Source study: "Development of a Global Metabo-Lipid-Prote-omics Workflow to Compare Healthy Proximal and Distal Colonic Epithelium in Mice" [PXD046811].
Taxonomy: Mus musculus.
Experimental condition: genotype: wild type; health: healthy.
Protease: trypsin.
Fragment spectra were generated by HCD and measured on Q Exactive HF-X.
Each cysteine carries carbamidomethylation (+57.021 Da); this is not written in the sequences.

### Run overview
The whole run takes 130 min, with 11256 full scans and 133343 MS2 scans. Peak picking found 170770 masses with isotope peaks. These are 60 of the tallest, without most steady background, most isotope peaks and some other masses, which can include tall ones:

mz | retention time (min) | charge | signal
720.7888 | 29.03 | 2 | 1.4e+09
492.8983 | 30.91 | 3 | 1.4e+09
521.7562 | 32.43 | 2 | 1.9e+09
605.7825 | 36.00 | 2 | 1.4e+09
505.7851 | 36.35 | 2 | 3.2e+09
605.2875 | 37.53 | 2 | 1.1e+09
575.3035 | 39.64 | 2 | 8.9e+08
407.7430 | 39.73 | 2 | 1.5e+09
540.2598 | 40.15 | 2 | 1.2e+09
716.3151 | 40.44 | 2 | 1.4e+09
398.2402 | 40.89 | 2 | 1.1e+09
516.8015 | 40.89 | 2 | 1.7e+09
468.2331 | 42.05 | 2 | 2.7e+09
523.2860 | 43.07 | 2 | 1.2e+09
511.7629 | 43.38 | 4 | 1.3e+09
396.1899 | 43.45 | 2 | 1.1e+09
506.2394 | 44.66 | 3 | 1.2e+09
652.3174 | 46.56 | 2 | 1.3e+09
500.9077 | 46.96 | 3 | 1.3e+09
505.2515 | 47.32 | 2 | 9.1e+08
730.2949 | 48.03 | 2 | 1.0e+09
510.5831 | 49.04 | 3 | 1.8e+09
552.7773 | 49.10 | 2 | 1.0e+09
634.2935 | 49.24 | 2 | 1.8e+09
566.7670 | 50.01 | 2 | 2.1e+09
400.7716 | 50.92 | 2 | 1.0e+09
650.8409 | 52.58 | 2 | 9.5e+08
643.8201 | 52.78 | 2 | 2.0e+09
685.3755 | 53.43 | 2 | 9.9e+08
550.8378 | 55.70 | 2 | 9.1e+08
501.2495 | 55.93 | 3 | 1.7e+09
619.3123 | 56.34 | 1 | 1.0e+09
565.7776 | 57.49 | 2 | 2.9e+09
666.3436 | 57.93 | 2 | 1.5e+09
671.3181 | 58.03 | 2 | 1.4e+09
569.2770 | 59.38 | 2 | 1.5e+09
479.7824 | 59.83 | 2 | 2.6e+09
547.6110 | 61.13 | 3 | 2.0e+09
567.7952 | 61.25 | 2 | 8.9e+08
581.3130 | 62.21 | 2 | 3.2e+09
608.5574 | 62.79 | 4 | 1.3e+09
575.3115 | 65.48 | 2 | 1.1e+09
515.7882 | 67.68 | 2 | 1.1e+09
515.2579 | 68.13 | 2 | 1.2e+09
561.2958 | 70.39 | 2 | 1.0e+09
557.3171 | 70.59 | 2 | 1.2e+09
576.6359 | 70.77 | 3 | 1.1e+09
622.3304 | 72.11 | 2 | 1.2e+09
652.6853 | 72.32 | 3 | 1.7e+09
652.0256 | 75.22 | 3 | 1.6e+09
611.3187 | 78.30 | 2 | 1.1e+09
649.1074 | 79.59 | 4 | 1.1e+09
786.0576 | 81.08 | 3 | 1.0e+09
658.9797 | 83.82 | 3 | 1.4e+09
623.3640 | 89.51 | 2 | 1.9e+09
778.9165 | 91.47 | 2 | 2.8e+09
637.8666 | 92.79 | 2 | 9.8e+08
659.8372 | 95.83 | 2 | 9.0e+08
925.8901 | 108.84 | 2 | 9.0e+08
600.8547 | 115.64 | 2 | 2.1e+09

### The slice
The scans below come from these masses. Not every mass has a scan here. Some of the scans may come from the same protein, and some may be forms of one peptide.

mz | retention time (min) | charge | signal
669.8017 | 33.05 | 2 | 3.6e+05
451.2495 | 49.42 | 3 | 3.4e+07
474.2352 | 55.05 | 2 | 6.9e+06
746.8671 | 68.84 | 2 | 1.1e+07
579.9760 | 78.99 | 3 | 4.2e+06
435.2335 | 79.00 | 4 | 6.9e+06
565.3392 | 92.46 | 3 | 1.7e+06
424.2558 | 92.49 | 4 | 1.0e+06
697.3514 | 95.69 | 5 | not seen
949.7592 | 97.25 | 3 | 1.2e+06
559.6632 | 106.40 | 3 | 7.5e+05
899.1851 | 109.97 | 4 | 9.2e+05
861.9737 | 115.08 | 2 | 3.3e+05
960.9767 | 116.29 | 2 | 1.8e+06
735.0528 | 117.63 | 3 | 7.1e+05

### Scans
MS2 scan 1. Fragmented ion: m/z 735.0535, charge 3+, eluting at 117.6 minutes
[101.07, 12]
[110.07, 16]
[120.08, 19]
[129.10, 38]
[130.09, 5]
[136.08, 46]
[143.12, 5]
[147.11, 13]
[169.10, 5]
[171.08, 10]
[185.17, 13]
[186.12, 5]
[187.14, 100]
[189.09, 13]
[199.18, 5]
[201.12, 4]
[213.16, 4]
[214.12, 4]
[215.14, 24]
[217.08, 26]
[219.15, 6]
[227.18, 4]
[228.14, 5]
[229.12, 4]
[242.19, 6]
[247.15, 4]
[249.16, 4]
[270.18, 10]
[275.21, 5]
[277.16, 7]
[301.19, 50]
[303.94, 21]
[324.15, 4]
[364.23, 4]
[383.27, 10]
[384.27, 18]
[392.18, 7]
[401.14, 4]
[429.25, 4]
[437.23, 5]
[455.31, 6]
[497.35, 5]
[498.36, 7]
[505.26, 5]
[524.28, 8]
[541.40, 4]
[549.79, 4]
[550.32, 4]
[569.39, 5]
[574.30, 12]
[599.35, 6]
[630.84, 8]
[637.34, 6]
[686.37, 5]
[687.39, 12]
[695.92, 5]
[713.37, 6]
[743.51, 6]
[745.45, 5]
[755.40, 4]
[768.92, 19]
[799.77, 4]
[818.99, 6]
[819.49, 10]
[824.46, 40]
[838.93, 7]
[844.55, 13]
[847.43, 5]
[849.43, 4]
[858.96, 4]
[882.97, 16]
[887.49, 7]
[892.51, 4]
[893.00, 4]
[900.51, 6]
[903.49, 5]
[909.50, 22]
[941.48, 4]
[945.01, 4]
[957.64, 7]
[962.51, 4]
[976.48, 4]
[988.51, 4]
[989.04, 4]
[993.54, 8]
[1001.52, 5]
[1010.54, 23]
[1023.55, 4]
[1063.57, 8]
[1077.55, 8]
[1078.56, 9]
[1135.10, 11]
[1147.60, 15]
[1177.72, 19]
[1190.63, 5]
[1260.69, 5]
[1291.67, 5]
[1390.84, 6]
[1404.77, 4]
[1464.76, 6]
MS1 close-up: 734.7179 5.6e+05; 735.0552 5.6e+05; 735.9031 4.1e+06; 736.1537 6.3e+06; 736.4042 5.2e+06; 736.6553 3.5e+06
Fragment annotation:
- 120.08: imm(F)
- 129.10: y1-H2O
- 130.09: y1-NH3
- 136.08: imm(Y)
- 147.11: y1
- 189.09: a2
- 217.08: b2
- 275.21: y2
- 401.14: b4-H2O
- 695.92: y12^2+
- 743.51: y6
- 745.45: y13^2+
- 818.99: y14^2+
- 844.55: y7
- 892.51: y15^2+
- 957.64: y8
- 993.54: y17^2+
- 1177.72: y10
- 1390.84: y12
Leading candidate: TDSDM[+15.9949]FVNVGYLTELLLKK as its M+1 isotope (almost certain, 99%)

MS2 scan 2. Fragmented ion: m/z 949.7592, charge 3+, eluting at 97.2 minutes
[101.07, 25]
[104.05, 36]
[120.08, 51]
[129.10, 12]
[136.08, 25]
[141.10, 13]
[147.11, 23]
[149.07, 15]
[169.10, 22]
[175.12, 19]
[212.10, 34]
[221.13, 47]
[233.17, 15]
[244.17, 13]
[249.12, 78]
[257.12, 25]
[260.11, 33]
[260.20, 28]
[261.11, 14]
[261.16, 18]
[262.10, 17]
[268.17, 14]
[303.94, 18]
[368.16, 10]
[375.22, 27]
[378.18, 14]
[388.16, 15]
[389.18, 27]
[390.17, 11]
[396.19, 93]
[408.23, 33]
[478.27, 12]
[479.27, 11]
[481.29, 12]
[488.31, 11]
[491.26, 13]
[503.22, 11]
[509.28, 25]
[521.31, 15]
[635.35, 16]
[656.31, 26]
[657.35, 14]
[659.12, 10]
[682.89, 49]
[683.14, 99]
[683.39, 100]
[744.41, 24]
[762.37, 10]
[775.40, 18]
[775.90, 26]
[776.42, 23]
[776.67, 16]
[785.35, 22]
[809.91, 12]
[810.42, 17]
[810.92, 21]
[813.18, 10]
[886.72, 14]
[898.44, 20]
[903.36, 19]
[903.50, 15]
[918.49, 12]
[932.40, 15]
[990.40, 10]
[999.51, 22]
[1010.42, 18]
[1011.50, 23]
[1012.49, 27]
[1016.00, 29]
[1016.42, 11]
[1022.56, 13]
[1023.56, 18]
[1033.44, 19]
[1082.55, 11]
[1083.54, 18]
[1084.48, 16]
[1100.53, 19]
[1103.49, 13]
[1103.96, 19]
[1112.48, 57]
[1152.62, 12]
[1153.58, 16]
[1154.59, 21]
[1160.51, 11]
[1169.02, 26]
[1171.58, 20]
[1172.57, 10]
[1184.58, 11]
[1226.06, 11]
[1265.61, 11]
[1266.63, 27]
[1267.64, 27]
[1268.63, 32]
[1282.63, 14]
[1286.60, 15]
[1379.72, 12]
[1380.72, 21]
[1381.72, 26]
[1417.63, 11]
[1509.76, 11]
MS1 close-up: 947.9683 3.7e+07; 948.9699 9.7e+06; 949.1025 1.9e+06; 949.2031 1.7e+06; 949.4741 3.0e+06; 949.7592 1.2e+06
Fragment annotation:
- 101.07: imm(Q)
- 104.05: imm(M)
- 120.08: imm(F)
- 175.12: y1
- 221.13: a2
- 249.12: b2
- 378.18: b3-H2O
- 396.19: b3
- 408.23: internal FFL
- 491.26: b4-H2O
- 509.28: b4
- 521.31: internal FFLL
- 656.31: y5
- 785.35: y6
- 898.44: y7
- 932.40: y16^2+
- 1033.44: y18^2+
- 1100.53: y9
- 1103.96: y20-NH3^2+
- 1112.48: y20^2+
- 1160.51: y21-NH3^2+
- 1169.02: y21^2+
- 1171.58: y10
- 1286.60: y11
- 1417.63: y12
Leading candidate: TFFLLGTSDSTEEMDATTLESEQHR as its M+2 isotope (highly likely, 90%)

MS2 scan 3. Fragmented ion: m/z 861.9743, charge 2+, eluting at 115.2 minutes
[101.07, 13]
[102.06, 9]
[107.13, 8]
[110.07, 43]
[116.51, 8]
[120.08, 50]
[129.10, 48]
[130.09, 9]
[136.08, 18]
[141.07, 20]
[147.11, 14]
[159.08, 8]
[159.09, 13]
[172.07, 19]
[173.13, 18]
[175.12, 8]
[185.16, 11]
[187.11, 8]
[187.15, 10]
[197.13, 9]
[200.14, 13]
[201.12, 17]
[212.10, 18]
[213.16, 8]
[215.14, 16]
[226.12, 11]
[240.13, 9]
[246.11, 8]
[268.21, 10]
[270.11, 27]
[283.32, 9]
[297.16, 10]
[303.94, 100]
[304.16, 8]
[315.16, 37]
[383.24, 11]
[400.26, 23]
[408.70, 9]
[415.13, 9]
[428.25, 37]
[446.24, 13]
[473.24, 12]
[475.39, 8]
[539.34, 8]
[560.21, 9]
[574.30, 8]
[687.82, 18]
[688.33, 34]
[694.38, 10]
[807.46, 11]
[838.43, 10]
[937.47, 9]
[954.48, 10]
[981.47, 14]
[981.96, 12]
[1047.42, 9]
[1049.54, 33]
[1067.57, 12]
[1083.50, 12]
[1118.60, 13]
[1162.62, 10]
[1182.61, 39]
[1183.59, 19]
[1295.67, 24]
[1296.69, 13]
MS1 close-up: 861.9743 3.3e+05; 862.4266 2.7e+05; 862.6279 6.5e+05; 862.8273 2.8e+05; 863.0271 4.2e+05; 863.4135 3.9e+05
Fragment annotation:
- 120.08: imm(F)
- 129.10: y1-H2O
- 130.09: y1-NH3
- 147.11: y1
- 173.13: a2
- 201.12: b2
- 297.16: b3-H2O
- 315.16: b3
- 400.26: a4
- 428.25: b4
- 694.38: y6
- 807.46: y7
- 937.47: y8-NH3
- 954.48: y8
- 1067.57: y9
- 1118.60: y10-CH4SO
- 1182.61: y10
- 1295.67: y11
Leading candidate: ISNLIDIM[+15.9949]ITDAFLK (almost certain, 99%)

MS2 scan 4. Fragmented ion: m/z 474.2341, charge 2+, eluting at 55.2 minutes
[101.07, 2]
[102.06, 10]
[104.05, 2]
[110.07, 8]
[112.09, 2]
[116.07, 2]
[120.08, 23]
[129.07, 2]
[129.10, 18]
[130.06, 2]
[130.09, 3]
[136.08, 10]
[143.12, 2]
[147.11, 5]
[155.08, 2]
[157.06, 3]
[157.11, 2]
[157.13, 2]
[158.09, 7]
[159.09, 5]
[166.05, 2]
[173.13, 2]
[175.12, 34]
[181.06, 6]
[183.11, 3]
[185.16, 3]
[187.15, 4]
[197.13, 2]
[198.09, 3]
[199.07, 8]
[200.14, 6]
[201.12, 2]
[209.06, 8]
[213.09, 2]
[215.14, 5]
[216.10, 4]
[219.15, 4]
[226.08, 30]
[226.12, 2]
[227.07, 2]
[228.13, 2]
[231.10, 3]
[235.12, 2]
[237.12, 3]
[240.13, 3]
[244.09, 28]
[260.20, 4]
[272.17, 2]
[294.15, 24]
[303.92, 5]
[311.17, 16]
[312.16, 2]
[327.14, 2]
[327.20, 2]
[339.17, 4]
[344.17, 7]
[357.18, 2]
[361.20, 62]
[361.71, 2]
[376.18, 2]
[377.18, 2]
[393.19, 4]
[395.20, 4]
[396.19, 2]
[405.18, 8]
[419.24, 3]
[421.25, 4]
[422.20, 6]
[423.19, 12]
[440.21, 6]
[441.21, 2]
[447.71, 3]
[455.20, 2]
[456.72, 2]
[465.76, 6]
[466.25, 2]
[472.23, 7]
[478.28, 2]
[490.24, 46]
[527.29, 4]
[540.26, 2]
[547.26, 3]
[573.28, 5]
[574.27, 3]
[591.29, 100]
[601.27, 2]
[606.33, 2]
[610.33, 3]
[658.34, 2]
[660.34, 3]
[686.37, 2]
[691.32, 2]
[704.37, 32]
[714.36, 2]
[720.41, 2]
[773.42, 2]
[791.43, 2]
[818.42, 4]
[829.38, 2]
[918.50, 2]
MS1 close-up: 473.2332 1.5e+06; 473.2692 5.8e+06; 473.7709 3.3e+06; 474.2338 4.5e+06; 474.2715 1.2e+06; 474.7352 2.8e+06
Fragment annotation:
- 102.06: a1
- 112.09: imm(R-NH3)
- 157.11: y1-H2O
- 158.09: y1-NH3
- 159.09: imm(W)
- 175.12: y1
- 187.15: internal IT-CO
- 197.13: internal IT-H2O
- 200.14: internal NI-CO
- 213.09: internal TE-H2O
- 215.14: internal IT
- 216.10: a2
- 226.08: b2-H2O
- 227.07: b2-NH3
- 228.13: internal NI
- 231.10: internal TE
- 244.09: b2
- 339.17: b3-H2O
- 344.17: y2-NH3
- 357.18: b3
- 361.20: y2
- 440.21: b4-H2O
- 472.23: y3-H2O
- 490.24: y3
- 573.28: y4-H2O
- 591.29: y4
- 704.37: y5
- 818.42: y6
Leading candidate: ENITEWR (almost certain, 99%)

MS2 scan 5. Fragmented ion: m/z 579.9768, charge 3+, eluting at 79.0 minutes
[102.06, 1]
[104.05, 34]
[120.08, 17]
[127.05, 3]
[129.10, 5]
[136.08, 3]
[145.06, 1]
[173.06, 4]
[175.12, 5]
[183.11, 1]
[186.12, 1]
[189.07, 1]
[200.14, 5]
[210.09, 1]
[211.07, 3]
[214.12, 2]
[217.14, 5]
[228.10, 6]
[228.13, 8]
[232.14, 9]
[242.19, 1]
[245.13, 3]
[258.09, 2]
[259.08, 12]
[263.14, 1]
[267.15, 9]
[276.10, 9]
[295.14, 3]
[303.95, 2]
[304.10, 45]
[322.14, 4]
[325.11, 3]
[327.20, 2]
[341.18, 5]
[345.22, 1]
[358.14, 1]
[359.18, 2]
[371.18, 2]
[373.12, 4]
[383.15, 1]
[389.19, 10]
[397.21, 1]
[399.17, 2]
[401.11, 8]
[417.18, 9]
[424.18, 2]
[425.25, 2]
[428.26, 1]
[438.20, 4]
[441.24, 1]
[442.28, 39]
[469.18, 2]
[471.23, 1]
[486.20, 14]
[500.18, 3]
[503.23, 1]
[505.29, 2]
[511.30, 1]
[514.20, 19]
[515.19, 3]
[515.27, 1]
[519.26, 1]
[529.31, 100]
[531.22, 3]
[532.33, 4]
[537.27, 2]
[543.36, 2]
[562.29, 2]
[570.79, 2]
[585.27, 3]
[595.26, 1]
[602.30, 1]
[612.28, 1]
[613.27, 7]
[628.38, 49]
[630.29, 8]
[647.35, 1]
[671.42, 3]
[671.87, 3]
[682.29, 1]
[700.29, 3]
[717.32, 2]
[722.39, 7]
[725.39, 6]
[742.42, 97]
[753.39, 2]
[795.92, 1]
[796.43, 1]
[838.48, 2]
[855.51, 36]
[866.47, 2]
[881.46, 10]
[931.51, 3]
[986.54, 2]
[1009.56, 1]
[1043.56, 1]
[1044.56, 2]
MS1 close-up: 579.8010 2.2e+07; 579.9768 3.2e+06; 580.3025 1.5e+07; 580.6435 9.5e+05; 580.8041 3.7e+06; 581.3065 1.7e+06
Fragment annotation:
- 120.08: imm(F)
- 136.08: imm(Y)
- 175.12: y1
- 267.15: a2
- 295.14: b2
- 441.24: y7^2+
- 505.29: y8^2+
- 532.33: y4
- 647.35: y5
- 671.87: y11^2+
- 722.39: y12^2+
- 795.92: y13^2+
- 796.43: y13^2+ iso1
- 881.46: y7
- 1009.56: y8
Leading candidate: FFTGYIKPHDFPIR (highly likely, 90%)

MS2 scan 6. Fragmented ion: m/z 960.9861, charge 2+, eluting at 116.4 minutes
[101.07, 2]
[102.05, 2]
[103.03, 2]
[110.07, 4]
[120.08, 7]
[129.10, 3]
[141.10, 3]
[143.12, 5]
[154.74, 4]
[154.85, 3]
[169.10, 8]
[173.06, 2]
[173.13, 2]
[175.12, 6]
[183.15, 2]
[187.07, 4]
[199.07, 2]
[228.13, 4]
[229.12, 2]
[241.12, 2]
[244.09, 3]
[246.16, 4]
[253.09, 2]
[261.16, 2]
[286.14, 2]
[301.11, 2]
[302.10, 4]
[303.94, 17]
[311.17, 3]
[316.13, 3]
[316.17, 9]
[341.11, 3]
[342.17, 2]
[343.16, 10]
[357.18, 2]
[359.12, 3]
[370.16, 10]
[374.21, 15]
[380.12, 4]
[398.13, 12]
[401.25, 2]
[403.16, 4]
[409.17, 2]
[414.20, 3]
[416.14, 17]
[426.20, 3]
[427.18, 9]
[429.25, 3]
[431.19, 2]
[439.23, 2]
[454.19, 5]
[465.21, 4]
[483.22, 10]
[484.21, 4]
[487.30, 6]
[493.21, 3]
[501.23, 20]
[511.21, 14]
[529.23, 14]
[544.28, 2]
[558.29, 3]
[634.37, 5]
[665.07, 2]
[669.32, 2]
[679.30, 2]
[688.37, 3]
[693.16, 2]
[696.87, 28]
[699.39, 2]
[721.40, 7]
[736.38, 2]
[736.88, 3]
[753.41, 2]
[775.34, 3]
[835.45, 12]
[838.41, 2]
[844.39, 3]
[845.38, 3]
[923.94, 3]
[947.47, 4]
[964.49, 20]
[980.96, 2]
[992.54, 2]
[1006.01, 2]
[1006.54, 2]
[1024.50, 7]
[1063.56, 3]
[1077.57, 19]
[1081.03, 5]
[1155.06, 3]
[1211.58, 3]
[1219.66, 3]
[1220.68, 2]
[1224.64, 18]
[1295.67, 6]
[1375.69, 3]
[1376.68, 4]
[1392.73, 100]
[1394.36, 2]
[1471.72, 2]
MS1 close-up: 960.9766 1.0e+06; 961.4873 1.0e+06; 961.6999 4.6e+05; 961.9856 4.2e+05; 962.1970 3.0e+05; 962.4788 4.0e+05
Fragment annotation:
- 102.05: imm(E)
- 120.08: imm(F)
- 141.10: internal PA-CO
- 169.10: internal PA
- 173.06: b2
- 175.12: y1
- 187.07: internal GE
- 228.13: internal GGL
- 244.09: internal EN
- 246.16: y2
- 261.16: internal FL
- 301.11: internal GEGG
- 302.10: b3
- 316.17: internal PAF
- 341.11: b4-H2O
- 357.18: internal LEN
- 359.12: b4
- 374.21: y4
- 398.13: b5-H2O
- 416.14: b5
- 429.25: internal LPAF
- 487.30: y5
- 501.23: a6
- 511.21: b6-H2O
- 529.23: b6
- 558.29: internal PAFLE
- 634.37: y6
- 679.30: b8-H2O
- 696.87: y13^2+
- 721.40: y7
- 753.41: y14^2+
- 835.45: y8
- 844.39: b9
- 947.47: y9-NH3
- 964.49: y9
- 1077.57: y10
- 1224.64: y11
- 1295.67: y12
- 1375.69: y13-NH3
- 1376.68: y13-NH3 iso1
- 1392.73: y13
Leading candidate: DGEGGLPAFLENSFIGAAR (highly likely, 90%)

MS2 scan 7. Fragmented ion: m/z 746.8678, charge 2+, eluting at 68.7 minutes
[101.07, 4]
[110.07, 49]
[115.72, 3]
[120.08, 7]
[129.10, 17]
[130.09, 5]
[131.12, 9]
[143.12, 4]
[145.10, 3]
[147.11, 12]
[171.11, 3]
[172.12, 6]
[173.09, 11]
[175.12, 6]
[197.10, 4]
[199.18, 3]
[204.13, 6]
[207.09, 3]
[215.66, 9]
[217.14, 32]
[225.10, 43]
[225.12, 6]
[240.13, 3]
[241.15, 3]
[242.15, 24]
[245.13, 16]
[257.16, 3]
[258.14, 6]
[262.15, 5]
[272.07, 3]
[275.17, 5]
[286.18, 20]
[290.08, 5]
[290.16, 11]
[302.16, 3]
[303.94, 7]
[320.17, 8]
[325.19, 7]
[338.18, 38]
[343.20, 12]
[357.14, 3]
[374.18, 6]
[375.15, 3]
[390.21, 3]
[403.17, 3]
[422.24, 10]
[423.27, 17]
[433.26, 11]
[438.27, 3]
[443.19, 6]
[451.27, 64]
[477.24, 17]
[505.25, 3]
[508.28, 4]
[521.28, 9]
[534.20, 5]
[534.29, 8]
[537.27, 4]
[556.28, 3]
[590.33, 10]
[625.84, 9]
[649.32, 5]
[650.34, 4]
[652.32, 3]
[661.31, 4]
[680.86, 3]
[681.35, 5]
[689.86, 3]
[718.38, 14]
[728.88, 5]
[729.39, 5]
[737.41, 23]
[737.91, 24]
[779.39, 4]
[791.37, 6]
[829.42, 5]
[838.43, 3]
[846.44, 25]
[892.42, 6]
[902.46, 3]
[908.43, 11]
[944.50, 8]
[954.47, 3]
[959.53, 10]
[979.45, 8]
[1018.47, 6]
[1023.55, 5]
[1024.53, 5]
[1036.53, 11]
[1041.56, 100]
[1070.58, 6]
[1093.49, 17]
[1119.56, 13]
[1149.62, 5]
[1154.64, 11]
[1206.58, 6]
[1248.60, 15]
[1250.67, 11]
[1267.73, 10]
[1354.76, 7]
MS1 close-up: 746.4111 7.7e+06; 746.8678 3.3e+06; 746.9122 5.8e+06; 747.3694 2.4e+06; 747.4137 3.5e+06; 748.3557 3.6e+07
Fragment annotation:
- 101.07: imm(Q)
- 175.12: y1
- 217.14: a2
- 245.13: b2
- 262.15: y2
- 374.18: b3
- 390.21: y3
- 477.24: y4
- 534.20: b4
- 590.33: y5
- 681.35: y11^2+
- 718.38: y6
- 829.42: y7-NH3
- 846.44: y7
- 959.53: y8
- 1119.56: y9
- 1248.60: y10
Leading candidate: MIECIQQLSQSR (almost certain, 99%)
Likely co-fragmented peptide: LQTLKEELDFQK (2+, m/z 746.41): y1 147.11, b2 242.15, y2 275.17, b3 343.20, y3 422.24, y4 537.27, y7 908.43, y8 1036.53, b9 1070.58, y9 1149.62, y10 1250.67

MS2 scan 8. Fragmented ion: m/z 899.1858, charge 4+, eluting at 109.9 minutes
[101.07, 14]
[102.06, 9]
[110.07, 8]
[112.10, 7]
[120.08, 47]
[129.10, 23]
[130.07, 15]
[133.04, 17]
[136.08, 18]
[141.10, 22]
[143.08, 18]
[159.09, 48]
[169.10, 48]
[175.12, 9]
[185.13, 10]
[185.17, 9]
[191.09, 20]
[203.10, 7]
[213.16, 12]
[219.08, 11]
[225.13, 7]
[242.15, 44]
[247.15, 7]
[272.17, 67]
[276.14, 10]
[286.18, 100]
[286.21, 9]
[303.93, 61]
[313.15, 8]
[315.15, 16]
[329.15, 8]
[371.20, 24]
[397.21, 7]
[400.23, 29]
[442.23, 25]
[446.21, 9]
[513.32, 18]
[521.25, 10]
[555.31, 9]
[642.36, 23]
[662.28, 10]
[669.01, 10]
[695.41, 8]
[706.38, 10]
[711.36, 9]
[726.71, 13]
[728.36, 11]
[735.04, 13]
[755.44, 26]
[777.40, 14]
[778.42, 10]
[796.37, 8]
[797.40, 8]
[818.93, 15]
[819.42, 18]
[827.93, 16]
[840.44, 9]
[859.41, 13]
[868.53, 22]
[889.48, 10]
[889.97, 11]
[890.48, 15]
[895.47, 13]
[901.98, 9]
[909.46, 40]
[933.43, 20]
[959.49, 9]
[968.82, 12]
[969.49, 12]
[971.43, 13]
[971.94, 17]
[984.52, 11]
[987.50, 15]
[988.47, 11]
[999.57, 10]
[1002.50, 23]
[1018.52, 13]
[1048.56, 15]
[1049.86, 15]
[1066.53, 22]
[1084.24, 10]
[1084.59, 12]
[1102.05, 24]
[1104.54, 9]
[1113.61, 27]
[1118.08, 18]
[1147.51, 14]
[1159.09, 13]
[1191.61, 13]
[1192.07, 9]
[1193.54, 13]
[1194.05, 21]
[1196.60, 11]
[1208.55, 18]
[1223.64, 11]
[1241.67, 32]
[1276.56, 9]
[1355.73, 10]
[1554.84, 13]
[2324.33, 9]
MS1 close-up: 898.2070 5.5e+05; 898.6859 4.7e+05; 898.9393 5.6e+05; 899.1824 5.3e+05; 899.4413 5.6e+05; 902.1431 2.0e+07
Fragment annotation:
- 101.07: imm(Q)
- 102.06: imm(E)
- 110.07: imm(H)
- 120.08: imm(F)
- 133.04: imm(C(cam))
- 136.08: imm(Y)
- 159.09: imm(W)
- 185.17: a2
- 213.16: b2
- 286.18: y3
- 442.23: internal QALE
- 446.21: y4
- 711.36: b17^3+
- 728.36: b6
- 735.04: b18^3+
- 777.40: b13^2+
- 818.93: b14-H2O^2+
- 819.42: b14-NH3^2+
- 827.93: b14^2+
- 859.41: b7
- 909.46: b15^2+
- 969.49: b8-H2O
- 987.50: b8
- 1002.50: b16^2+
- 1066.53: b17^2+
- 1102.05: b18^2+
- 1147.51: y10
- 1276.56: y11
Leading candidate: IVACHFMKPQDLLTYWQALENSKEQDCPAV as its M+2 isotope (highly likely, 90%)

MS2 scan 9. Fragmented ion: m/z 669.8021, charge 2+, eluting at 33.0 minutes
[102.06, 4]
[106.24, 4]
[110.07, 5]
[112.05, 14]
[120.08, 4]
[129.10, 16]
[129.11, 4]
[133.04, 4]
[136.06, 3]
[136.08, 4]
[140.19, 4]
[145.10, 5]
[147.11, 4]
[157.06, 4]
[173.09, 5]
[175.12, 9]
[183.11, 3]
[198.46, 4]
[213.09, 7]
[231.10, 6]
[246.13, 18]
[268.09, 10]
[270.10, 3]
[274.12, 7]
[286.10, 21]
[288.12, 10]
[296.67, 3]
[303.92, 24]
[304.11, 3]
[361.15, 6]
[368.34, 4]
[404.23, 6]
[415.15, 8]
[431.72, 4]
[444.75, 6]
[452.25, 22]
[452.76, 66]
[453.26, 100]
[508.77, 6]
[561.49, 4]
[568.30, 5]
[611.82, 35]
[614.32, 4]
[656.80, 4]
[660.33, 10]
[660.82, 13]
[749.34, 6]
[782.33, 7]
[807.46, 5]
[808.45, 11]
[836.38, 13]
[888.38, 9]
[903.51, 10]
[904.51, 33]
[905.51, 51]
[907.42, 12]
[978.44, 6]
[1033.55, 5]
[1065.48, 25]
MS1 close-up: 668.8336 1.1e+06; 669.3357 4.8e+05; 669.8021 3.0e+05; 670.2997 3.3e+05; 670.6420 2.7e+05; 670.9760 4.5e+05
Fragment annotation:
- 102.06: imm(E)
- 129.11: imm(R)
- 133.04: a1
- 175.12: y1
- 246.13: a2
- 274.12: b2
- 361.15: b3
- 749.34: y7
- 836.38: y8
- 907.42: y9
- 978.44: y10
- 1065.48: y11
Leading candidate: CLSAASGTESAER (almost certain, 99%)

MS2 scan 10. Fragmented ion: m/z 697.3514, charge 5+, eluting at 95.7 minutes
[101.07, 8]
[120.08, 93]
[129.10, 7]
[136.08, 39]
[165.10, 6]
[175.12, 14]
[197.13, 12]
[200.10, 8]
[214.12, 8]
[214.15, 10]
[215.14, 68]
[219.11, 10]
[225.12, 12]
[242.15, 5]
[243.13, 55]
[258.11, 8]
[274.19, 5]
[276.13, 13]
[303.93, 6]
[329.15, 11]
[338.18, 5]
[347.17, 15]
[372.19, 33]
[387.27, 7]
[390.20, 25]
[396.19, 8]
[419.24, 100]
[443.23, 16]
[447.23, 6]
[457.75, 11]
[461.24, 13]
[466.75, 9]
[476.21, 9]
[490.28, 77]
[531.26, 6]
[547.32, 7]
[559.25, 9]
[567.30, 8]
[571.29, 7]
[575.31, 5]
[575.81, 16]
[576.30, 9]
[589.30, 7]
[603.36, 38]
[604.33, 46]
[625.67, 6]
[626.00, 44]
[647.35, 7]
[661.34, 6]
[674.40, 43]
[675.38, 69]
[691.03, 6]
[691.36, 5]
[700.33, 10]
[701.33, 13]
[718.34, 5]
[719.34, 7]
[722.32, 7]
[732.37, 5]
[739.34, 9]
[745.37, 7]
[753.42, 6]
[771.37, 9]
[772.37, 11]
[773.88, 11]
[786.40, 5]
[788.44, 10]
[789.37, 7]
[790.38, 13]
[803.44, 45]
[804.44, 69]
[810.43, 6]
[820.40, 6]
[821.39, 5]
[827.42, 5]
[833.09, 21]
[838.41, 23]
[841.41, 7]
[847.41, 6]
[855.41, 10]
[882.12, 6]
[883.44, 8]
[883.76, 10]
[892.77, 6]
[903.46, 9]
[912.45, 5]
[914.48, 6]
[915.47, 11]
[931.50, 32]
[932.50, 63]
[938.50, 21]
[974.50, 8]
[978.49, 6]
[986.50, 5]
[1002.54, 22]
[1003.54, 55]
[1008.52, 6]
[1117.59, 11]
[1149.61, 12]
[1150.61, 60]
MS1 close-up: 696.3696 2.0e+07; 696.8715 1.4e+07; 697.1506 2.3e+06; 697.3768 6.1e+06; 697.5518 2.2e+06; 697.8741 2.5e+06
Fragment annotation:
- 101.07: a1
- 120.08: imm(F)
- 136.08: imm(Y)
- 175.12: y1
- 214.15: a2
- 225.12: b2-NH3
- 242.15: b2
- 274.19: y2
- 338.18: y6^2+
- 387.27: y3
- 396.19: b5-NH3
- 559.25: b6-NH3
- 604.33: y5
- 722.32: b7-NH3
- 739.34: b7
- 788.44: y7
- 820.40: b8-H2O
- 833.09: y23^3+
- 838.41: b8
- 882.12: y24^3+
- 1008.52: y9
Leading candidate: QLGGGYYVFPGASHNRFEHSLGVGYLAGCLVR as its M+1 isotope (highly likely, 85%)

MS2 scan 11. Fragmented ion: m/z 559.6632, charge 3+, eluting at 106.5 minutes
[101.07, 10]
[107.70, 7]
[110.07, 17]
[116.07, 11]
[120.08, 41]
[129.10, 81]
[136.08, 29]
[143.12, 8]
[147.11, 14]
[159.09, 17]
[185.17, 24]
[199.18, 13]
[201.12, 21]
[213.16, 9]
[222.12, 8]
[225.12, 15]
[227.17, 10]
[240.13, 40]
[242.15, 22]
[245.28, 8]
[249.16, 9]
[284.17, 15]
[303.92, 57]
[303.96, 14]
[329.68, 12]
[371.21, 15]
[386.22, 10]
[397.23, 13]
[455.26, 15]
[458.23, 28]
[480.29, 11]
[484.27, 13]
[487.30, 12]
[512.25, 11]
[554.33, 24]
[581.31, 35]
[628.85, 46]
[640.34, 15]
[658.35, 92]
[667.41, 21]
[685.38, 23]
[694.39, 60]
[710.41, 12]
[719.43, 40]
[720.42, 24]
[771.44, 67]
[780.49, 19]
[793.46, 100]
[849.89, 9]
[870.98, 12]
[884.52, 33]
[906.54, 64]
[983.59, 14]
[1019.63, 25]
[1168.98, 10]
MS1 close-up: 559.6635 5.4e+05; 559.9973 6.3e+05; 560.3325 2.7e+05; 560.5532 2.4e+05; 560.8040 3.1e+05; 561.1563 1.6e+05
Fragment annotation:
- 101.07: imm(Q)
- 110.07: imm(H)
- 120.08: imm(F)
- 129.10: y1-H2O
- 147.11: y1
- 185.17: internal LV-CO
- 199.18: internal LL-CO
- 201.12: internal VT
- 213.16: internal LV
- 222.12: b2-H2O
- 227.17: internal LL
- 240.13: b2
- 284.17: y2
- 329.68: y6^2+
- 371.21: y3
- 386.22: y7^2+
- 397.23: b7^2+
- 455.26: internal PPFL
- 458.23: y4
- 554.33: internal PPFLV
- 581.31: b5
- 640.34: y6-H2O
- 658.35: y6
- 667.41: internal PPFLVL
- 694.39: b6
- 710.41: y13-H2O^2+
- 719.43: y13^2+
- 771.44: y7
- 793.46: b7
- 884.52: y8
- 906.54: b8
- 983.59: y9
- 1019.63: b9
Leading candidate: [-17.0265]-QKPPFLVLLVTSSHK (almost certain, 99%)

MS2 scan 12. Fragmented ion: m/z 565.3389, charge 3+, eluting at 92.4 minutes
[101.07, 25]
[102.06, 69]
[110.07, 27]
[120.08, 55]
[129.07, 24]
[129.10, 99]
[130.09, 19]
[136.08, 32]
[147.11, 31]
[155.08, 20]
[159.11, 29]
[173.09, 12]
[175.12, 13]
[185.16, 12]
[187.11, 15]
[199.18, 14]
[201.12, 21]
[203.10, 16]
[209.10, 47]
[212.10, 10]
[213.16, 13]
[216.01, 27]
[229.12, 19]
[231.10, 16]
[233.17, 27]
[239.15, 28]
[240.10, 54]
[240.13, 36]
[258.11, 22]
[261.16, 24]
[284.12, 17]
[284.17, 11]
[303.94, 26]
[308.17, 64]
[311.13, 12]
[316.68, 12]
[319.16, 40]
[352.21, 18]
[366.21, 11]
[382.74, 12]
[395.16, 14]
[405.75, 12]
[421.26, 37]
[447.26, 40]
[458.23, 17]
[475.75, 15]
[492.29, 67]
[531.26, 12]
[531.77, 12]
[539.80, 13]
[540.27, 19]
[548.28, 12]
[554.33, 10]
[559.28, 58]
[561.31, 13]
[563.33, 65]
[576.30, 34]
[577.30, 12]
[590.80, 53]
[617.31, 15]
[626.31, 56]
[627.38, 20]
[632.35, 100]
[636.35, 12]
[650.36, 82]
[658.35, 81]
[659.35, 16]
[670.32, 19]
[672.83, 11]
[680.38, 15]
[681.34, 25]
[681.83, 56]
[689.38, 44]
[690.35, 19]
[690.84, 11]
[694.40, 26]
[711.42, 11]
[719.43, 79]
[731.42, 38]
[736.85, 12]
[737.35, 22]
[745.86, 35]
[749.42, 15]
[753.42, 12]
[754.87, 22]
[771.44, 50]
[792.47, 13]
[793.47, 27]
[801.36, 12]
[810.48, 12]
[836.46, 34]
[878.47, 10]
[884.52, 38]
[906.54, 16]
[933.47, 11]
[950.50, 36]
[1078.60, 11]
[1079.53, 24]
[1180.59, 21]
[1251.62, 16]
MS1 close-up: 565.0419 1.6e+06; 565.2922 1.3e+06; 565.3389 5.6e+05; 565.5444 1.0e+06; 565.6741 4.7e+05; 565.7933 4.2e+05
Compared with scan 11, this peptide measures about 17.03 Da heavier. The peaks in common include that scan's y1, y2, y4, y6, y7, y8 and y13^2+. Moved by the same mass, divided by the ion's charge: that scan's b6 to 711.42, b7 to 810.48, b7^2+ to 405.75.
Fragment annotation:
- 101.07: a1
- 110.07: imm(H)
- 120.08: b2-H2O^2+
- 129.10: y1-H2O
- 130.09: y1-NH3
- 147.11: y1
- 239.15: b2-H2O
- 240.13: b2-NH3
- 284.17: y2
- 405.75: b7^2+
- 458.23: y4
- 492.29: y9^2+
- 554.33: internal PPFLV
- 559.28: y5
- 658.35: y6
- 694.40: b6-NH3
- 711.42: b6
- 719.43: y13^2+
- 753.42: y7-H2O
- 771.44: y7
- 792.47: b7-H2O
- 793.47: b7-NH3
- 810.48: b7
- 884.52: y8
- 906.54: b8-NH3
Leading candidate: QKPPFLVLLVTSSHK (almost certain, 99%)
Likely co-fragmented peptide: AHVLAASVEQATENFLEKGDK (4+, m/z 565.04): b2 209.10, b3 308.17, y3 319.16, b4 421.26, y4 447.26, b6 563.33, y5 576.30, b7 650.36, y6 689.38, b8 749.42, y7 836.46, b9 878.47, y8 950.50, y9 1079.53, y10 1180.59, y11 1251.62

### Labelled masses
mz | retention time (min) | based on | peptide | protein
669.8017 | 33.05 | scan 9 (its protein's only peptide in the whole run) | CLSAASGTESAER | Rbl2 (rests on one peptide)
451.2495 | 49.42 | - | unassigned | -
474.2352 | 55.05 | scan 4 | ENITEWR | Prps2
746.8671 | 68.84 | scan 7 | MIECIQQLSQSR | Samhd1
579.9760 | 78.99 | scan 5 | FFTGYIKPHDFPIR | B3galt5
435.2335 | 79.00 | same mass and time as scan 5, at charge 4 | FFTGYIKPHDFPIR | B3galt5
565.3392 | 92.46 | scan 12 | QKPPFLVLLVTSSHK | B3galt5
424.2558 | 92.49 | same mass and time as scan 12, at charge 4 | QKPPFLVLLVTSSHK | B3galt5
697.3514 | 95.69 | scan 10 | QLGGGYYVFPGASHNRFEHSLGVGYLAGCLVR as its M+1 isotope | Samhd1
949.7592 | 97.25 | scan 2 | TFFLLGTSDSTEEMDATTLESEQHR as its M+2 isotope | B3galt5
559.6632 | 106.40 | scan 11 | [-17.0265]-QKPPFLVLLVTSSHK | B3galt5
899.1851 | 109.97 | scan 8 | IVACHFMKPQDLLTYWQALENSKEQDCPAV as its M+2 isotope | B3galt5
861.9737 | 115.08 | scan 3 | ISNLIDIM[+15.9949]ITDAFLK | Samhd1
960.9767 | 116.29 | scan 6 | DGEGGLPAFLENSFIGAAR | Nudt16
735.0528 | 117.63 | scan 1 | TDSDM[+15.9949]FVNVGYLTELLLKK as its M+1 isotope | B3galt5

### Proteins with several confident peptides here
- Scans 1, 2, 5, 8, 11 and 12: 5 peptides of Beta-1,3-galactosyltransferase 5 (B3galt5, Q9JI67). These scans cover residues 52-66, 91-115, 153-171, 177-190 and 279-308 of its 308 residues.
- Scans 3, 7 and 10: 3 peptides of Deoxynucleoside triphosphate triphosphohydrolase SAMHD1 (Samhd1, Q60710). These scans cover residues 132-143, 181-212 and 421-435 of its 658 residues.